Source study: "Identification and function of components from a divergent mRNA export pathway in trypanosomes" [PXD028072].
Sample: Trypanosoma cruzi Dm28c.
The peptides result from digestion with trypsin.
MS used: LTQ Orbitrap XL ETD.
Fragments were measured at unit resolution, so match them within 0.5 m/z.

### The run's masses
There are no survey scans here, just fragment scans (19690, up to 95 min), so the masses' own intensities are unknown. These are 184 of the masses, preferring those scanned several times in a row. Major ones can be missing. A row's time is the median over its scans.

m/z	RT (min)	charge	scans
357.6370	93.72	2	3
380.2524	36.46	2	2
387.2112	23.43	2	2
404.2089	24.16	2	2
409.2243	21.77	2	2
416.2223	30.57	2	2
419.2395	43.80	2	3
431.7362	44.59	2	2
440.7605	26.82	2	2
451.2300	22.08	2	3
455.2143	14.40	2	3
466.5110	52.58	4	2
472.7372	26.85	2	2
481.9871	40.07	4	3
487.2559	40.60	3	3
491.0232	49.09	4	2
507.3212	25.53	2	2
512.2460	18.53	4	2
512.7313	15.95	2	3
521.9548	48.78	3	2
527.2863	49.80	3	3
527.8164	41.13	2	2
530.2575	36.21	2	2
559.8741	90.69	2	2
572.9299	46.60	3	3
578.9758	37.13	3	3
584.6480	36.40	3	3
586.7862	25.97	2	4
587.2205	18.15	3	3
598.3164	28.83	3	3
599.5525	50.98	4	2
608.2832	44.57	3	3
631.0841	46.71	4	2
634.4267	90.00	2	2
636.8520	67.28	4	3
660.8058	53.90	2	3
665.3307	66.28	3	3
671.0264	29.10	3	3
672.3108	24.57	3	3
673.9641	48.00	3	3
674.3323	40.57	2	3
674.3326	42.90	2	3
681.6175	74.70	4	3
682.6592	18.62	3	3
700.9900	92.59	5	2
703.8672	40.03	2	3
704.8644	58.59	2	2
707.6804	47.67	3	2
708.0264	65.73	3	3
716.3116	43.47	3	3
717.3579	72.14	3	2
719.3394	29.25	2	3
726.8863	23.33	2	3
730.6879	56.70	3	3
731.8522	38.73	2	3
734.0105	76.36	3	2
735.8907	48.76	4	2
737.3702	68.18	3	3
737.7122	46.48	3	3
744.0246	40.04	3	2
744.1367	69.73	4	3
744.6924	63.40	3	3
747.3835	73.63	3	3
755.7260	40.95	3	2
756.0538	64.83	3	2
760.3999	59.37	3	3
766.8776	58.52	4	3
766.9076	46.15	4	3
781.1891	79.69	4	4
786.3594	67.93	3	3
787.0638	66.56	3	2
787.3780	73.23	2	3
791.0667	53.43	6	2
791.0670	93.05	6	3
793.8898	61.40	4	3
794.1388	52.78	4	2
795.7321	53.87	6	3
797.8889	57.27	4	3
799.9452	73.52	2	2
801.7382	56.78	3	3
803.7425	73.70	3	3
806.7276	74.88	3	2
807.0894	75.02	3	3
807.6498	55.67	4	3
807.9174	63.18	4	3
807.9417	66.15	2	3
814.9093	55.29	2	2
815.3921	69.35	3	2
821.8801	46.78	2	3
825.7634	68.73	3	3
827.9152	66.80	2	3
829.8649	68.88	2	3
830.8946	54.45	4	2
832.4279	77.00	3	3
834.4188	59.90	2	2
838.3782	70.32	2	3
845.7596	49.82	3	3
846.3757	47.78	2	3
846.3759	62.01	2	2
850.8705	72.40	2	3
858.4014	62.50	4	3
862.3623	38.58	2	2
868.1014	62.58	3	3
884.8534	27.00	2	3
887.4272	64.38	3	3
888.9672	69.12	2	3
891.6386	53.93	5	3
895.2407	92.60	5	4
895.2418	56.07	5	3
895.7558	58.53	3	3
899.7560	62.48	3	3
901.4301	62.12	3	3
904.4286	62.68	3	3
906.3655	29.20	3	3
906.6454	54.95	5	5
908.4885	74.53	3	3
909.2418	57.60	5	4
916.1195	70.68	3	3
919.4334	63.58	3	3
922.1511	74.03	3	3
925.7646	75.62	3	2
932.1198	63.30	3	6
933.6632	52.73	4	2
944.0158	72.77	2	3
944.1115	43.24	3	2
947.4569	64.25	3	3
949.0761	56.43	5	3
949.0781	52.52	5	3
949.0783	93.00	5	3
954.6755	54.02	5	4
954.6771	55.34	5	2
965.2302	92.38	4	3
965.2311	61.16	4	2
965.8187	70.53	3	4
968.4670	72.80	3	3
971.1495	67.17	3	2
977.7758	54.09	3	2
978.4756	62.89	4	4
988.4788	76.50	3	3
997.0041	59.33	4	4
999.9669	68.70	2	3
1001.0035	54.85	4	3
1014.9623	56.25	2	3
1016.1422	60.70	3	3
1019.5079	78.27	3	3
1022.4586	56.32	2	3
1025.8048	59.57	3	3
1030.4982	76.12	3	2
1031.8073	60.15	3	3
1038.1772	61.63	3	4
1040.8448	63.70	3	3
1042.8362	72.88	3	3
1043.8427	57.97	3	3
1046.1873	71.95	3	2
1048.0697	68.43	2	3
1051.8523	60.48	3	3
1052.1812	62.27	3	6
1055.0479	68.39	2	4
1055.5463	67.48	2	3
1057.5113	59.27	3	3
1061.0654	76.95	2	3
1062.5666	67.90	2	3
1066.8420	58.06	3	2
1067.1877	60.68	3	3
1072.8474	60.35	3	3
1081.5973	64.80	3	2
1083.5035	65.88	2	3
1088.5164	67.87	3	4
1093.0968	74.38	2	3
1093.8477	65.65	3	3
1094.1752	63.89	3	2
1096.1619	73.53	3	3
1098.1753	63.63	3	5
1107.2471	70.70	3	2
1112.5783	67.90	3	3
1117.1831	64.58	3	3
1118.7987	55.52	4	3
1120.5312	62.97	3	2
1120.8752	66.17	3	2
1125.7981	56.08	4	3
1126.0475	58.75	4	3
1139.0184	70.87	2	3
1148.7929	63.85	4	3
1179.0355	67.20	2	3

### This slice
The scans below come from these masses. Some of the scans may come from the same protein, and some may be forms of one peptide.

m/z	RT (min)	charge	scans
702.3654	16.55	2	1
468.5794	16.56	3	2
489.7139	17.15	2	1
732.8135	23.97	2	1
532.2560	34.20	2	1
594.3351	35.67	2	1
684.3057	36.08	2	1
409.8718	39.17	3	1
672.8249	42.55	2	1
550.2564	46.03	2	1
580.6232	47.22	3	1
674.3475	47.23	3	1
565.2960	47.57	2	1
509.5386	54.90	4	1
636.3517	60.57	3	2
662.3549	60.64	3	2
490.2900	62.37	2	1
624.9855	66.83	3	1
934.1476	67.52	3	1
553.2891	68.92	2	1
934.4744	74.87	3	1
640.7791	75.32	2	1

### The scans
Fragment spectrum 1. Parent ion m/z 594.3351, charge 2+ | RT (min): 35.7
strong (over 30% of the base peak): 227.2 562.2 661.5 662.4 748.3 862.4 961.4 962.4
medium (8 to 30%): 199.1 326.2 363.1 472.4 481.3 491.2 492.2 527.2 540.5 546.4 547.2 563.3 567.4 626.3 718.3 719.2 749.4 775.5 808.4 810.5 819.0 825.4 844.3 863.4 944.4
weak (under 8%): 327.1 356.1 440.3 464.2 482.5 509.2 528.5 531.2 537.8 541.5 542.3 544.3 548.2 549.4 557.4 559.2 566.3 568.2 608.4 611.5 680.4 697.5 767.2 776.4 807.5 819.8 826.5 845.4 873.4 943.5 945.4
Interpreted peaks:
mz,ion
199.1,a2
227.2,b2
326.2,b3
363.1,y3
440.3,b4
481.3,y9++
491.2,y4
509.2,b5-H2O
527.2,b5
537.8,y10++
544.3,y5-H2O
562.2,y5
563.3,y5 isotope
608.4,b6-H2O
626.3,b6
661.5,y6
662.4,y6 isotope
680.4,b7-NH3
697.5,b7
748.3,y7
749.4,y7 isotope
807.5,b8-H2O
808.4,b8-NH3
825.4,b8
826.5,b8 isotope
844.3,y8-H2O
862.4,y8
863.4,y8 isotope
943.5,y9-H2O
944.4,y9-NH3
945.4,y9-NH3 isotope
961.4,y9
962.4,y9 isotope
Candidate: ILVNSVAQSEK - secure, 99%

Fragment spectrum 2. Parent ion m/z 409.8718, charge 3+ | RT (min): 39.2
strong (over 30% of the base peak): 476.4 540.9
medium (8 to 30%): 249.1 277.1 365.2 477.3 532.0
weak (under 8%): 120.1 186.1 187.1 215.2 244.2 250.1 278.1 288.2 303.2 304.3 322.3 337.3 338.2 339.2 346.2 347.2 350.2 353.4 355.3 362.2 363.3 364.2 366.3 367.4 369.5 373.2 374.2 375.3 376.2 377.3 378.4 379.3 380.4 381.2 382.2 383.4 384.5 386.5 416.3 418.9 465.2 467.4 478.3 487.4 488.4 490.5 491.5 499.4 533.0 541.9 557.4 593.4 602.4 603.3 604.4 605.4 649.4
Interpreted peaks:
mz,ion
249.1,a2
277.1,b2
303.2,y2
364.2,a3
416.3,y3
476.4,y8++
487.4,y4
532.0,y9-H2O++
540.9,y9++
602.4,y5
Candidate: FEDAYDALRK - secure, 99%

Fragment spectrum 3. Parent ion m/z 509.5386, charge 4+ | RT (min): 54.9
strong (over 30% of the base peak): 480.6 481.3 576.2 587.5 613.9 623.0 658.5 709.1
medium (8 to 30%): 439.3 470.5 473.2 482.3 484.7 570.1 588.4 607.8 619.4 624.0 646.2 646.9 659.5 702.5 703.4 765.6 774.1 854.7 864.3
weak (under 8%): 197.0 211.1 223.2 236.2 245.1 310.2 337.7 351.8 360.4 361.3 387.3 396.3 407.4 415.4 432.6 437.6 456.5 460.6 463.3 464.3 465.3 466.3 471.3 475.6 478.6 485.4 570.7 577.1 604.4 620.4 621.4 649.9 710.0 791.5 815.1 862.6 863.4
Interpreted peaks:
mz,ion
197.0,b2
310.2,b3
407.4,b4
439.3,y12+++
470.5,y8++
471.3,y4-H2O
473.2,y13+++
576.2,y16+++
587.5,y10++
604.4,y5
613.9,y17+++
619.4,b6
620.4,b6 isotope
623.0,y11++
646.2,y18+++
658.5,y12++
702.5,b7-H2O
709.1,y13++
765.6,y14++
774.1,b15++
791.5,b8
815.1,y15++
862.6,b9
Candidate: VPLPVLTAAYAHVVDEGRK - secure, 99%

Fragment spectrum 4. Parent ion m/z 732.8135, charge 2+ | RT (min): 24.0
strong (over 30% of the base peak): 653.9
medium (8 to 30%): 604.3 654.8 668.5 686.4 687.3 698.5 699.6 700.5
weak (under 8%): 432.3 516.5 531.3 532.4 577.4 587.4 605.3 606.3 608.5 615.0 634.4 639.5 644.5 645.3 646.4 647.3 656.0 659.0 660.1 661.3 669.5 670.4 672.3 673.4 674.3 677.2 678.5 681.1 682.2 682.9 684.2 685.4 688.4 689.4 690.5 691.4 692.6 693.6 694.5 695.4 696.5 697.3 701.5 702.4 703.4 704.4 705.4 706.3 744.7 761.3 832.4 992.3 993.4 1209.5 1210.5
Interpreted peaks:
mz,ion
432.3,y3
531.3,y4
532.4,y4 isotope
646.4,y5
647.3,y5 isotope
653.9,y11++
686.4,b7-H2O
761.3,y6
832.4,y7
1209.5,y10
1210.5,y10 isotope
Candidate: GTPGC[+57.0215]C[+57.0215]ADDVKER - secure, 99%

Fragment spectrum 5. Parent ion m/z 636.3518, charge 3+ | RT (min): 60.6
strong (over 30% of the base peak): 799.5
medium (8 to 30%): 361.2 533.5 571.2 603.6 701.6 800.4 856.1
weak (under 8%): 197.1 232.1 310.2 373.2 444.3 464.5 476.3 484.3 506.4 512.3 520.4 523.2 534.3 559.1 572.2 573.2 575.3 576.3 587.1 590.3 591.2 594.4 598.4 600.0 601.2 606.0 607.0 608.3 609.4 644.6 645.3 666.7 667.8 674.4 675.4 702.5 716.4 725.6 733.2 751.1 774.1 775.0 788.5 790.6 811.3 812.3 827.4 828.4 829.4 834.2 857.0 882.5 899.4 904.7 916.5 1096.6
Against scan 3, this peptide measures about 128.09 Da lighter. Recurring here: scan 3's b2, b3 and b15++. Shifted by that mass, divided by the ion's charge: scan 3's y5 to 476.3 (y4 here), y12++ to 594.4 (y11++ here), y14++ to 701.6 (y13++ here), y16+++ to 533.5 (y15+++ here), y17+++ to 571.2 (y16+++ here).
Interpreted peaks:
mz,ion
197.1,b2
232.1,y2
310.2,b3
361.2,y3
476.3,y4
506.4,b5
533.5,y15+++
571.2,y16+++
575.3,y5
576.3,y5 isotope
594.4,y11++
603.6,y17+++
674.4,y6
701.6,y13++
716.4,b14++
774.1,b15++
799.5,y15++
811.3,y7
856.1,y16++
882.5,y8
1096.6,b11
Candidate: VPLPVLTAAYAHVVDEGR - secure, 99%

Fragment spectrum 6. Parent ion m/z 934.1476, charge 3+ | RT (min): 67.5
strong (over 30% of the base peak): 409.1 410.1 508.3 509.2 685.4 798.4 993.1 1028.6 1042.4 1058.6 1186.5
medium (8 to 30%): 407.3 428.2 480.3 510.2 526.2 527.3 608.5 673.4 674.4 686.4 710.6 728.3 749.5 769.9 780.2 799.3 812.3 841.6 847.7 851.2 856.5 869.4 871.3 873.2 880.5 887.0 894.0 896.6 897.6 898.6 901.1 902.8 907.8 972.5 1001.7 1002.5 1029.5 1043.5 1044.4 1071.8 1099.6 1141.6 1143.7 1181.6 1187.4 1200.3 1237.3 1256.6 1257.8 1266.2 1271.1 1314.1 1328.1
Interpreted peaks:
mz,ion
685.4,y7
686.4,y7 isotope
798.4,y8
799.3,y8 isotope
887.0,b17++
972.5,b9
993.1,b19-H2O++
1002.5,b19++
1028.6,y10
1029.5,y10 isotope
1058.6,b20++
1099.6,y11
1141.6,b22-H2O++
1186.5,b11 or b23++
1271.1,b25++
1328.1,b26++
Candidate: NGVLLTDC[+57.0215]VTLAEEGEATELPSAAVLK - uncertain, 45%; or NGVLLTDC[+57.0215]VTIAEEGEATELPSAAVLK - uncertain, 45%

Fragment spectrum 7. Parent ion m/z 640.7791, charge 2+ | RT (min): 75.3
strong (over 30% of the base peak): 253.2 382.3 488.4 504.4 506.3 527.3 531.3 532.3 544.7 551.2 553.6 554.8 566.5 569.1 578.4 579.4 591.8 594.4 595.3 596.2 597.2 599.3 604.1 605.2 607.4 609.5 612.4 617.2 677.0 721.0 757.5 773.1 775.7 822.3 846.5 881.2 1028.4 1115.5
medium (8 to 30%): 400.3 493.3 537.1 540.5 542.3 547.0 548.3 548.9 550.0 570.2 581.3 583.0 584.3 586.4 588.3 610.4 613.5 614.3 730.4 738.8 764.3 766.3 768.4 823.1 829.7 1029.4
Interpreted peaks:
mz,ion
253.2,y2
400.3,y3
506.3,b5
531.3,y4
846.5,y7
881.2,b8
1028.4,b9
1029.4,b9 isotope
1115.5,b10
Candidate: LGYTAEDMFSF - secure, 99%

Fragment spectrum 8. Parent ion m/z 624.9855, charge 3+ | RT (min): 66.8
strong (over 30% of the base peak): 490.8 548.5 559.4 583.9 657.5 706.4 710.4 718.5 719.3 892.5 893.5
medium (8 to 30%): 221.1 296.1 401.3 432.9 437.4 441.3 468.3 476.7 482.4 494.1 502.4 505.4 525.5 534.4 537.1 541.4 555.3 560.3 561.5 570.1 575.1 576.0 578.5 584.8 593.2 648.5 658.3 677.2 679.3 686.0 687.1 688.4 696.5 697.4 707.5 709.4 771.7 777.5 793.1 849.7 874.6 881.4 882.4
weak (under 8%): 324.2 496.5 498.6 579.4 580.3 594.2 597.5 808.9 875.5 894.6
Interpreted peaks:
mz,ion
401.3,y3
441.3,b9++
490.8,b10++
496.5,y9++
502.4,y4
548.5,b11++
559.4,y5
560.3,y5 isotope
583.9,b12++
657.5,b13++
686.0,b14++
688.4,y6-H2O
706.4,y6
707.5,y6 isotope
777.5,y7
793.1,b16++ or y15-H2O++
849.7,b17++
881.4,b9
892.5,y8
893.5,y8 isotope
Candidate: GDPHAFANAVDAFGTLLR selected as M+1 - secure, 99%

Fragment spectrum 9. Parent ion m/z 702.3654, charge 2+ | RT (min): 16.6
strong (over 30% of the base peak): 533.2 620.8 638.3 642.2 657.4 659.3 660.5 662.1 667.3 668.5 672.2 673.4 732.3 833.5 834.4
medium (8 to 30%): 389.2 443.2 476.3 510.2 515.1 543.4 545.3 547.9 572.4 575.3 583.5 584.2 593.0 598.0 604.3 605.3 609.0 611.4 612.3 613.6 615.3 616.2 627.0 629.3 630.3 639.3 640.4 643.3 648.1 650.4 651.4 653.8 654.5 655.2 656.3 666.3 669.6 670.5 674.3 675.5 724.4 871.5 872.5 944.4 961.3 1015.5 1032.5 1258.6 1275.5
Interpreted peaks:
mz,ion
389.2,y3
443.2,b5
476.3,y4
533.2,y5
543.4,a6
604.3,y6
629.3,b14++ or y14-H2O++
638.3,y14++
655.2,b7-NH3
732.3,y8
833.5,y9
834.4,y9 isotope
871.5,b10
944.4,y10-NH3
961.3,y10
1015.5,b12
1032.5,y11
1258.6,y14-NH3
1275.5,y14
Candidate: KAATAQTGAAGSNQK - secure, 99%

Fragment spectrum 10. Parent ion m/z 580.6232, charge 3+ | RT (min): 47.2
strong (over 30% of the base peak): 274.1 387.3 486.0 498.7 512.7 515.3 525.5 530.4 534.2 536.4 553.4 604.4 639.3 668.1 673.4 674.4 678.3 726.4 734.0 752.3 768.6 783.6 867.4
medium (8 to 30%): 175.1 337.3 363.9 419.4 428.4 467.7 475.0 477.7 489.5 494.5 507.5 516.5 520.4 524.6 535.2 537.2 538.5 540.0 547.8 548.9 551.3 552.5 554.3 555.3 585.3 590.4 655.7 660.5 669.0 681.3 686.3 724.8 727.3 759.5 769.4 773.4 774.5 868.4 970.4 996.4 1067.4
Interpreted peaks:
mz,ion
175.1,y1
274.1,b3 or y2
337.3,y6++
387.3,y3
428.4,y8-H2O++
498.7,b9++
515.3,y4
534.2,b10++
540.0,b5
551.3,y10++
604.4,b12-H2O++
639.3,b6
660.5,y12-H2O++
673.4,y6
674.4,y6 isotope
724.8,b14-H2O++ or y13-H2O++
734.0,b14++ or y13++
752.3,b7
774.5,b15-H2O++
783.6,b15++
867.4,b8
868.4,b8 isotope
996.4,b9
1067.4,b10
Candidate: DASEHVIDEATGQIVR - secure, 99%

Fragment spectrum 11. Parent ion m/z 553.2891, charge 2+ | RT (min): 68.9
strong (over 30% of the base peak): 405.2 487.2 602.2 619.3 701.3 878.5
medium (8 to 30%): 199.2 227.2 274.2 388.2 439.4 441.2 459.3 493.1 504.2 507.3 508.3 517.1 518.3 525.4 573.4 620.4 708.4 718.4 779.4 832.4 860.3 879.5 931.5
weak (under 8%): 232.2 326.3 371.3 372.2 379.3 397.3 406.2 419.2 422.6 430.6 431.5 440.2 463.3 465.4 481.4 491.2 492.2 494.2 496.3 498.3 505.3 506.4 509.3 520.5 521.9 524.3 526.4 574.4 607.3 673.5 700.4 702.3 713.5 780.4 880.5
Interpreted peaks:
mz,ion
274.2,y2
371.3,b3-NH3
388.2,b3
405.2,y3
406.2,y3 isotope
441.2,y7++
459.3,a4
487.2,b4
504.2,y4
505.3,y4 isotope
602.2,b5
619.3,y5
620.4,y5 isotope
700.4,y6-H2O
701.3,b6
702.3,b6 isotope
718.4,y6
832.4,b7
931.5,b8
Candidate: [-17.0265]-QLYVDVMVR - secure, 98%

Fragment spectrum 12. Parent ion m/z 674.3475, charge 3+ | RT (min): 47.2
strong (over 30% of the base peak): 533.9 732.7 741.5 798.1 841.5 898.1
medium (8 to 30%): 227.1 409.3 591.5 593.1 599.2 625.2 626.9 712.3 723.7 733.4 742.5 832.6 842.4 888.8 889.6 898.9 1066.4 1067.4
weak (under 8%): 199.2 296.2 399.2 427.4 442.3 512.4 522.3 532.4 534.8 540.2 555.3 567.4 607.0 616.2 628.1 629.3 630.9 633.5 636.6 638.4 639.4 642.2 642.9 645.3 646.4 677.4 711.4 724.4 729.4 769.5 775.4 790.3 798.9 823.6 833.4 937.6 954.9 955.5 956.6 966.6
Interpreted peaks:
mz,ion
199.2,a2
227.1,b2
399.2,y3
409.3,b4-H2O
427.4,b4
522.3,b5-H2O
533.9,y9++
540.2,b5
591.5,y10++
599.2,y16+++
625.2,y5
626.9,y11++
677.4,y12++
712.3,y6
741.5,y13++
769.5,b7
798.1,y14++
832.6,y15-H2O++
841.5,y15++ or y7
888.8,y16-H2O++
898.1,y16++
955.5,b9
1066.4,y9
1067.4,y9 isotope
Candidate: LLLSLQTADPQESPEHSR - secure, 99%

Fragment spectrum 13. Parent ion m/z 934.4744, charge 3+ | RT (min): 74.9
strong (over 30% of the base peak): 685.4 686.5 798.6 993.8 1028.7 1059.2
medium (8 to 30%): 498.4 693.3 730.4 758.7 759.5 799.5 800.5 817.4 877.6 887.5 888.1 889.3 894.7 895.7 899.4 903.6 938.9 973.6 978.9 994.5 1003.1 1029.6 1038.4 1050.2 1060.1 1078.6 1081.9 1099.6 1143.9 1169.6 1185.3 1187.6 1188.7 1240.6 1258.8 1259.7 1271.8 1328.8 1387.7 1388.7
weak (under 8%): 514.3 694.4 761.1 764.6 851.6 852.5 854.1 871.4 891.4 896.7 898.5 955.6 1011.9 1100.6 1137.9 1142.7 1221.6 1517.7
Interpreted peaks:
mz,ion
498.4,b5
685.4,y7
686.5,y7 isotope
798.6,y8
799.5,y8 isotope
887.5,b17++
973.6,b9
993.8,b19-H2O++
1028.7,y10
1029.6,y10 isotope
1050.2,b20-H2O++
1059.2,b20++
1099.6,y11
1100.6,y11 isotope
1169.6,b11-H2O
1187.6,b11
1188.7,b11 isotope
1240.6,b12-H2O
1258.8,b12
1259.7,b12 isotope
1271.8,b25++
1387.7,b13
1388.7,b13 isotope
Candidate: N[+0.9840]GVLLTDC[+57.0215]VTLAEEGEATELPSAAVLK - uncertain, 45%; or N[+0.9840]GVLLTDC[+57.0215]VTIAEEGEATELPSAAVLK - uncertain, 45%

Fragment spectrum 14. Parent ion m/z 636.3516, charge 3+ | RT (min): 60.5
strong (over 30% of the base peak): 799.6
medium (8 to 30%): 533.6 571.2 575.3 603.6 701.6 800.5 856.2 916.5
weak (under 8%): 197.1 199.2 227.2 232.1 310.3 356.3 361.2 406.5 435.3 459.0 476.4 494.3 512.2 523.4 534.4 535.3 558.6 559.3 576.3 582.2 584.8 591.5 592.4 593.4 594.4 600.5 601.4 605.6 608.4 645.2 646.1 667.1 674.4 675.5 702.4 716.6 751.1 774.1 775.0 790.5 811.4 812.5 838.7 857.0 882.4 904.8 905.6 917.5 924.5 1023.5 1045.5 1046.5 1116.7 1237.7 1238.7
Same precursor as scan 5 and at about the same time. The peaks in common include scan 5's y8, y11++, y13++, y15++, y15+++, y16++, y16+++ and y17+++.
Interpreted peaks:
mz,ion
310.3,b3
361.2,y3
476.4,y4
523.4,y9++
533.6,y15+++
571.2,y16+++
575.3,y5
576.3,y5 isotope
594.4,y11++
603.6,y17+++
608.4,b12-H2O++
667.1,b13++
674.4,y6
675.5,y6 isotope
701.6,y13++
751.1,y14++
774.1,b15++
790.5,y15-H2O++
799.6,y15++
811.4,y7
812.5,y7 isotope
838.7,b16++
856.2,y16++
882.4,y8
904.8,y17++
1045.5,y9
1046.5,y9 isotope
1116.7,y10
Candidate: VPLPVLTAAYAHVVDEGR - secure, 99%

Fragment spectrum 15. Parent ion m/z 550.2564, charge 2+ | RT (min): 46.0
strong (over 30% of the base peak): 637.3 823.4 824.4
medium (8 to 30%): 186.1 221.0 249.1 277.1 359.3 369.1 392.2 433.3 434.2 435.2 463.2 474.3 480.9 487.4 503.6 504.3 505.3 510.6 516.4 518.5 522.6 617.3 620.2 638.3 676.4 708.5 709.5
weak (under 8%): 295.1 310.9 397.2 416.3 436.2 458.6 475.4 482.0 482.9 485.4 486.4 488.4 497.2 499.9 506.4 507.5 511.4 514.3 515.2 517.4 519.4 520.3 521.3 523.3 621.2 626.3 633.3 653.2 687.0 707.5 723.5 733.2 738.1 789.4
Compared with scan 2, this peptide measures about 128.10 Da lighter. Recurring here: scan 2's b2. Shifted by that mass: scan 2's y4 to 359.3 (y3 here), y5 to 474.3 (y4 here).
Interpreted peaks:
mz,ion
249.1,a2
277.1,b2
359.3,y3
392.2,b3
463.2,b4
474.3,y4
475.4,y4 isotope
626.3,b5
637.3,y5
638.3,y5 isotope
708.5,y6
709.5,y6 isotope
823.4,y7
824.4,y7 isotope
Candidate: FEDAYDALR - secure, 99%

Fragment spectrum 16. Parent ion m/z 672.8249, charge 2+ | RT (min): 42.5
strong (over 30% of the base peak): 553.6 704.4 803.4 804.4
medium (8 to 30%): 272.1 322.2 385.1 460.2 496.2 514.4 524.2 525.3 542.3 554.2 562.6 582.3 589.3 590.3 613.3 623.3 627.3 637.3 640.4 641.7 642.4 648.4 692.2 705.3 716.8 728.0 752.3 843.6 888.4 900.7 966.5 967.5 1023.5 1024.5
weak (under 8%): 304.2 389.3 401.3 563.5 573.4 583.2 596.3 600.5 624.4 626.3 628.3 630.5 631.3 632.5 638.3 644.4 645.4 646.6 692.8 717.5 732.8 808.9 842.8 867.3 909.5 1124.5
Interpreted peaks:
mz,ion
304.2,b3-H2O
322.2,b3
389.3,y3
460.2,y4
524.2,b5-H2O
525.3,b5-H2O isotope
542.3,b5
589.3,y5
590.3,y5 isotope
613.3,a6
623.3,b6-H2O
624.4,b6-H2O isotope
704.4,y6
705.3,y6 isotope
803.4,y7
804.4,y7 isotope
867.3,b8-H2O
966.5,y8
967.5,y8 isotope
1023.5,y9
1024.5,y9 isotope
1124.5,y10
Candidate: YGTGYVDEATLR - secure, 99%

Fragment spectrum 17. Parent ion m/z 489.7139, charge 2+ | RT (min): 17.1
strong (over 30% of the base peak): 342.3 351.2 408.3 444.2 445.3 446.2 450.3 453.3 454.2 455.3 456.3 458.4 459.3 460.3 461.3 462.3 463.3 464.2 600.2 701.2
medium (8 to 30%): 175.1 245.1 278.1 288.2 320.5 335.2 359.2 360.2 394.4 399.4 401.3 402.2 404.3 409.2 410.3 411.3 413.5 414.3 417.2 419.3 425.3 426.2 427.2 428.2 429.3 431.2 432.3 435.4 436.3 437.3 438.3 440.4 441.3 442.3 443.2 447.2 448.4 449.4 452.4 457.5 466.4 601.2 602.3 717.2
Interpreted peaks:
mz,ion
175.1,y1
278.1,b2
335.2,y2
351.2,a3
408.3,y6++
463.3,y3
464.2,y3 isotope
600.2,y4
601.2,y4 isotope
701.2,y5
Candidate: YNTHQC[+57.0215]R - probable, 95%

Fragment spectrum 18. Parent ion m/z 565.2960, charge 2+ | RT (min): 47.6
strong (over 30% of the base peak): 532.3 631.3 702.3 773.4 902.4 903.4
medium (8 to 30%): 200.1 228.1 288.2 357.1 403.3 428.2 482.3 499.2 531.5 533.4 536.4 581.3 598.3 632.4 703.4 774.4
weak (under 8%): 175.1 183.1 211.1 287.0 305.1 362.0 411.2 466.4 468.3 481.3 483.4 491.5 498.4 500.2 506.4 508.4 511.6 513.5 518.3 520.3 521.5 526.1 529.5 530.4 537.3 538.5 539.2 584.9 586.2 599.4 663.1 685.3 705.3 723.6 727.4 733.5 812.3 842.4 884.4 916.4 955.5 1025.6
Interpreted peaks:
mz,ion
175.1,y1
200.1,a2
211.1,b2-NH3
228.1,b2
288.2,y2
357.1,b3
403.3,y3
411.2,b4-NH3
428.2,b4
499.2,b5
500.2,b5 isotope
508.4,y9++
532.3,y4
533.4,y4 isotope
581.3,b6-NH3
598.3,b6
599.4,b6 isotope
631.3,y5
632.4,y5 isotope
685.3,y6-NH3
702.3,y6
703.4,y6 isotope
727.4,b7
773.4,y7
774.4,y7 isotope
842.4,b8
884.4,y8-H2O
902.4,y8
903.4,y8 isotope
955.5,b9
Candidate: NIEAAVEDLR - secure, 99%

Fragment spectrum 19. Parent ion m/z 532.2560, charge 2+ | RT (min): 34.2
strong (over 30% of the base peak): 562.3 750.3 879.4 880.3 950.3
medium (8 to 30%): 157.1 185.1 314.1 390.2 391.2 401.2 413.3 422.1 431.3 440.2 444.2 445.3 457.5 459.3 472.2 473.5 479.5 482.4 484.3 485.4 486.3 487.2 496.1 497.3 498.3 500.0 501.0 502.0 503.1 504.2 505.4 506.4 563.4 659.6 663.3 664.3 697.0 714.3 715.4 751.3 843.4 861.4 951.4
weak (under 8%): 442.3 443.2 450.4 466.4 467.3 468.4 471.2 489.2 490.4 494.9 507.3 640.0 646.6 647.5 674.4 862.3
Interpreted peaks:
mz,ion
157.1,a2
185.1,b2
314.1,b3
390.2,y3
401.2,b4
440.2,y8++
487.2,y4-H2O
562.3,y5
563.4,y5 isotope
663.3,y6
664.3,y6 isotope
674.4,b7
750.3,y7
751.3,y7 isotope
861.4,y8-H2O
879.4,y8
880.3,y8 isotope
950.3,y9
951.4,y9 isotope
Candidate: IAESTGDWGK - secure, 99%

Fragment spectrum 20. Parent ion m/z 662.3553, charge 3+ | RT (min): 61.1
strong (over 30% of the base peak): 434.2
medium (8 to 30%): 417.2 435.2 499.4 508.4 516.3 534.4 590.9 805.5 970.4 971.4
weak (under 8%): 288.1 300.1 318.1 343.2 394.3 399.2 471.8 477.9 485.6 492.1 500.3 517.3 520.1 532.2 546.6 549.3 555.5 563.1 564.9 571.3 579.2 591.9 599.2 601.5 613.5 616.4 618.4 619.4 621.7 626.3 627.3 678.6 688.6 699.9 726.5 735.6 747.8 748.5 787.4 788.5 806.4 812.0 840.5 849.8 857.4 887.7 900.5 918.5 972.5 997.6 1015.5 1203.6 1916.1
Interpreted peaks:
mz,ion
288.1,y2
399.2,y3-H2O
417.2,y3
499.4,y9-H2O++
508.4,y9++
516.3,y4
517.3,y4 isotope
534.4,b9++
564.9,y10++
579.2,b5
590.9,b10++
619.4,b11++
726.5,b13-H2O++
735.6,b13++
748.5,y6
787.4,y7-H2O
805.5,y7
806.4,y7 isotope
857.4,b7
900.5,y8-H2O
918.5,y8
970.4,b8
971.4,b8 isotope
997.6,y9-H2O
1015.5,y9
Candidate: LSQHLYDLPLGTMVEIR - secure, 99%

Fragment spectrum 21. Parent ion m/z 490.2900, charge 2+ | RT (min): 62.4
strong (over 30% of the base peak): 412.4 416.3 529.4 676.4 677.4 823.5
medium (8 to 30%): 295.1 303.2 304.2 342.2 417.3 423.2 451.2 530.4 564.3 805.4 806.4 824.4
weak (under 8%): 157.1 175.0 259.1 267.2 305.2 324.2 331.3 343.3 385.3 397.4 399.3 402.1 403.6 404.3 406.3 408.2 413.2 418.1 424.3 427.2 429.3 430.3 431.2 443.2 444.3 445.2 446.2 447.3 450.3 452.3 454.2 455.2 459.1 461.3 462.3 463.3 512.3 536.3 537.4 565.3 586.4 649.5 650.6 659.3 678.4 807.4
Interpreted peaks:
mz,ion
175.0,y1
303.2,y2
304.2,b3
412.4,y6++
416.3,y3
417.3,y3 isotope
423.2,a4
451.2,b4
452.3,b4 isotope
512.3,y4-NH3
529.4,y4
530.4,y4 isotope
536.3,a5
564.3,b5
565.3,b5 isotope
676.4,y5
805.4,b7
806.4,y6-NH3
807.4,y6-NH3 isotope
823.5,y6
824.4,y6 isotope
Candidate: GVFFLLQR - secure, 99%

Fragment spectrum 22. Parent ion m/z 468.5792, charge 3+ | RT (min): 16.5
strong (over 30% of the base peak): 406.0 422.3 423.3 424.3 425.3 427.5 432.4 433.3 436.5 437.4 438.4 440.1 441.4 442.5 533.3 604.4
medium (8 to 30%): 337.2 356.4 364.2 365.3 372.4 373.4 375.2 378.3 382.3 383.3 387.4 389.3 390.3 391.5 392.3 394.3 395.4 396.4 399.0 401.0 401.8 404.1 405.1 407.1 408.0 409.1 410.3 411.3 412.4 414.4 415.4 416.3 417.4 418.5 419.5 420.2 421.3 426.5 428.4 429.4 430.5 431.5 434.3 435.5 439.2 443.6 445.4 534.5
Same neutral mass as scan 9, in a different charge state and at about the same time. Shared peaks include scan 9's y3, y5 and y6.
Interpreted peaks:
mz,ion
389.3,y3
401.0,b9++
417.4,y9++
436.5,b10++
533.3,y5
534.5,y5 isotope
604.4,y6
Candidate: KAATAQTGAAGSNQK - probable, 95%

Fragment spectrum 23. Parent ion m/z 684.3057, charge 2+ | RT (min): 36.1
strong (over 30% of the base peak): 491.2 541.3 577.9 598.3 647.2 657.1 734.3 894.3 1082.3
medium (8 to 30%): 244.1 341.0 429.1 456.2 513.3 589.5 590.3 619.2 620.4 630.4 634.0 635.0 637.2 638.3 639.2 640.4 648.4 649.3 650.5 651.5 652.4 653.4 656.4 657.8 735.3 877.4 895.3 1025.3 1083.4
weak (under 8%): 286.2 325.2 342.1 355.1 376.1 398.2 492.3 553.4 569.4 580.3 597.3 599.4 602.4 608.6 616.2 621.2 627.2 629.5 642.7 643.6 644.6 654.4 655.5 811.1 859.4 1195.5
Interpreted peaks:
mz,ion
244.1,y2-H2O
286.2,b3
325.2,b4-H2O
376.1,y3
456.2,b5-H2O
491.2,y4
492.3,y4 isotope
513.3,y9++
590.3,y5
598.3,y11++
616.2,b6-H2O
634.0,y12++
647.2,y6
734.3,y7
735.3,y7 isotope
859.4,b9-H2O
877.4,b9
894.3,y8
895.3,y8 isotope
1025.3,y9
1082.3,y10
1083.4,y10 isotope
1195.5,y11
Candidate: TALGMC[+57.0215]SGVDNSR - secure, 99%

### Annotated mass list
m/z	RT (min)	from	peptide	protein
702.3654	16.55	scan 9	KAATAQTGAAGSNQK	COP9 signalosome complex subunit 12 (V5BKA5)
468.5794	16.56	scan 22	KAATAQTGAAGSNQK	COP9 signalosome complex subunit 12 (V5BKA5)
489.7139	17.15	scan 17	YNTHQC[+57.0215]R	COP9 signalosome complex subunit 12 (V5BKA5)
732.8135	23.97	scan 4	GTPGC[+57.0215]C[+57.0215]ADDVKER	COP9 signalosome complex subunit 12 (V5BKA5)
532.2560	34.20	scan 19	IAESTGDWGK	COP9 signalosome complex subunit 12 (V5BKA5)
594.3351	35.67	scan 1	ILVNSVAQSEK	COP9 signalosome complex subunit 12 (V5BKA5)
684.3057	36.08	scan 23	TALGMC[+57.0215]SGVDNSR	COP9 signalosome complex subunit 12 (V5BKA5)
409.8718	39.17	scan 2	FEDAYDALRK	COP9 signalosome complex subunit 12 (V5BKA5)
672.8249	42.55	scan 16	YGTGYVDEATLR	NADH-cytochrome b5 reductase (A0A2V2X2B3)
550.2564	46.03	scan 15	FEDAYDALR	COP9 signalosome complex subunit 12 (V5BKA5)
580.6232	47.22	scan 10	DASEHVIDEATGQIVR	COP9 signalosome complex subunit 12 (V5BKA5)
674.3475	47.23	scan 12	LLLSLQTADPQESPEHSR	COP9 signalosome complex subunit 12 (V5BKA5)
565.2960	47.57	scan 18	NIEAAVEDLR	COP9 signalosome complex subunit 12 (V5BKA5)
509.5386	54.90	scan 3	VPLPVLTAAYAHVVDEGRK	COP9 signalosome complex subunit 12 (V5BKA5)
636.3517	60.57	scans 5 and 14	VPLPVLTAAYAHVVDEGR	COP9 signalosome complex subunit 12 (V5BKA5)
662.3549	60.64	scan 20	LSQHLYDLPLGTMVEIR	NADH-cytochrome b5 reductase (A0A2V2X2B3)
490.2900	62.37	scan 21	GVFFLLQR	COP9 signalosome complex subunit 12 (V5BKA5)
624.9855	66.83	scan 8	GDPHAFANAVDAFGTLLR selected as M+1	COP9 signalosome complex subunit 12 (V5BKA5)
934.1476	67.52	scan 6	NGVLLTDC[+57.0215]VTLAEEGEATELPSAAVLK (I or L uncertain)	COP9 signalosome complex subunit 12 (V5BKA5)
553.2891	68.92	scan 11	[-17.0265]-QLYVDVMVR	COP9 signalosome complex subunit 12 (V5BKA5)
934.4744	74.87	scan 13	N[+0.9840]GVLLTDC[+57.0215]VTLAEEGEATELPSAAVLK (I or L uncertain)	COP9 signalosome complex subunit 12 (V5BKA5)
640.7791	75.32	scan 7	LGYTAEDMFSF	NADH-cytochrome b5 reductase (A0A2V2X2B3)

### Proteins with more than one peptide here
- Scans 1, 2, 3, 4, 5, 6, 8, 9, 10, 11, 12, 13, 14, 15, 17, 18, 19, 21, 22 and 23: 17 peptides of COP9 signalosome complex subunit 12 (TCDM_04771, V5BKA5). These scans cover residues 32-68, 84-105, 201-216, 221-238, 257-284, 314-323, 385-402, 405-412 and 427-472 of its 534 residues.
- Scans 7, 16 and 20: 3 peptides of NADH-cytochrome b5 reductase (C3747_37g78, A0A2V2X2B3). These scans cover residues 128-144, 247-258 and 296-306 of its 306 residues.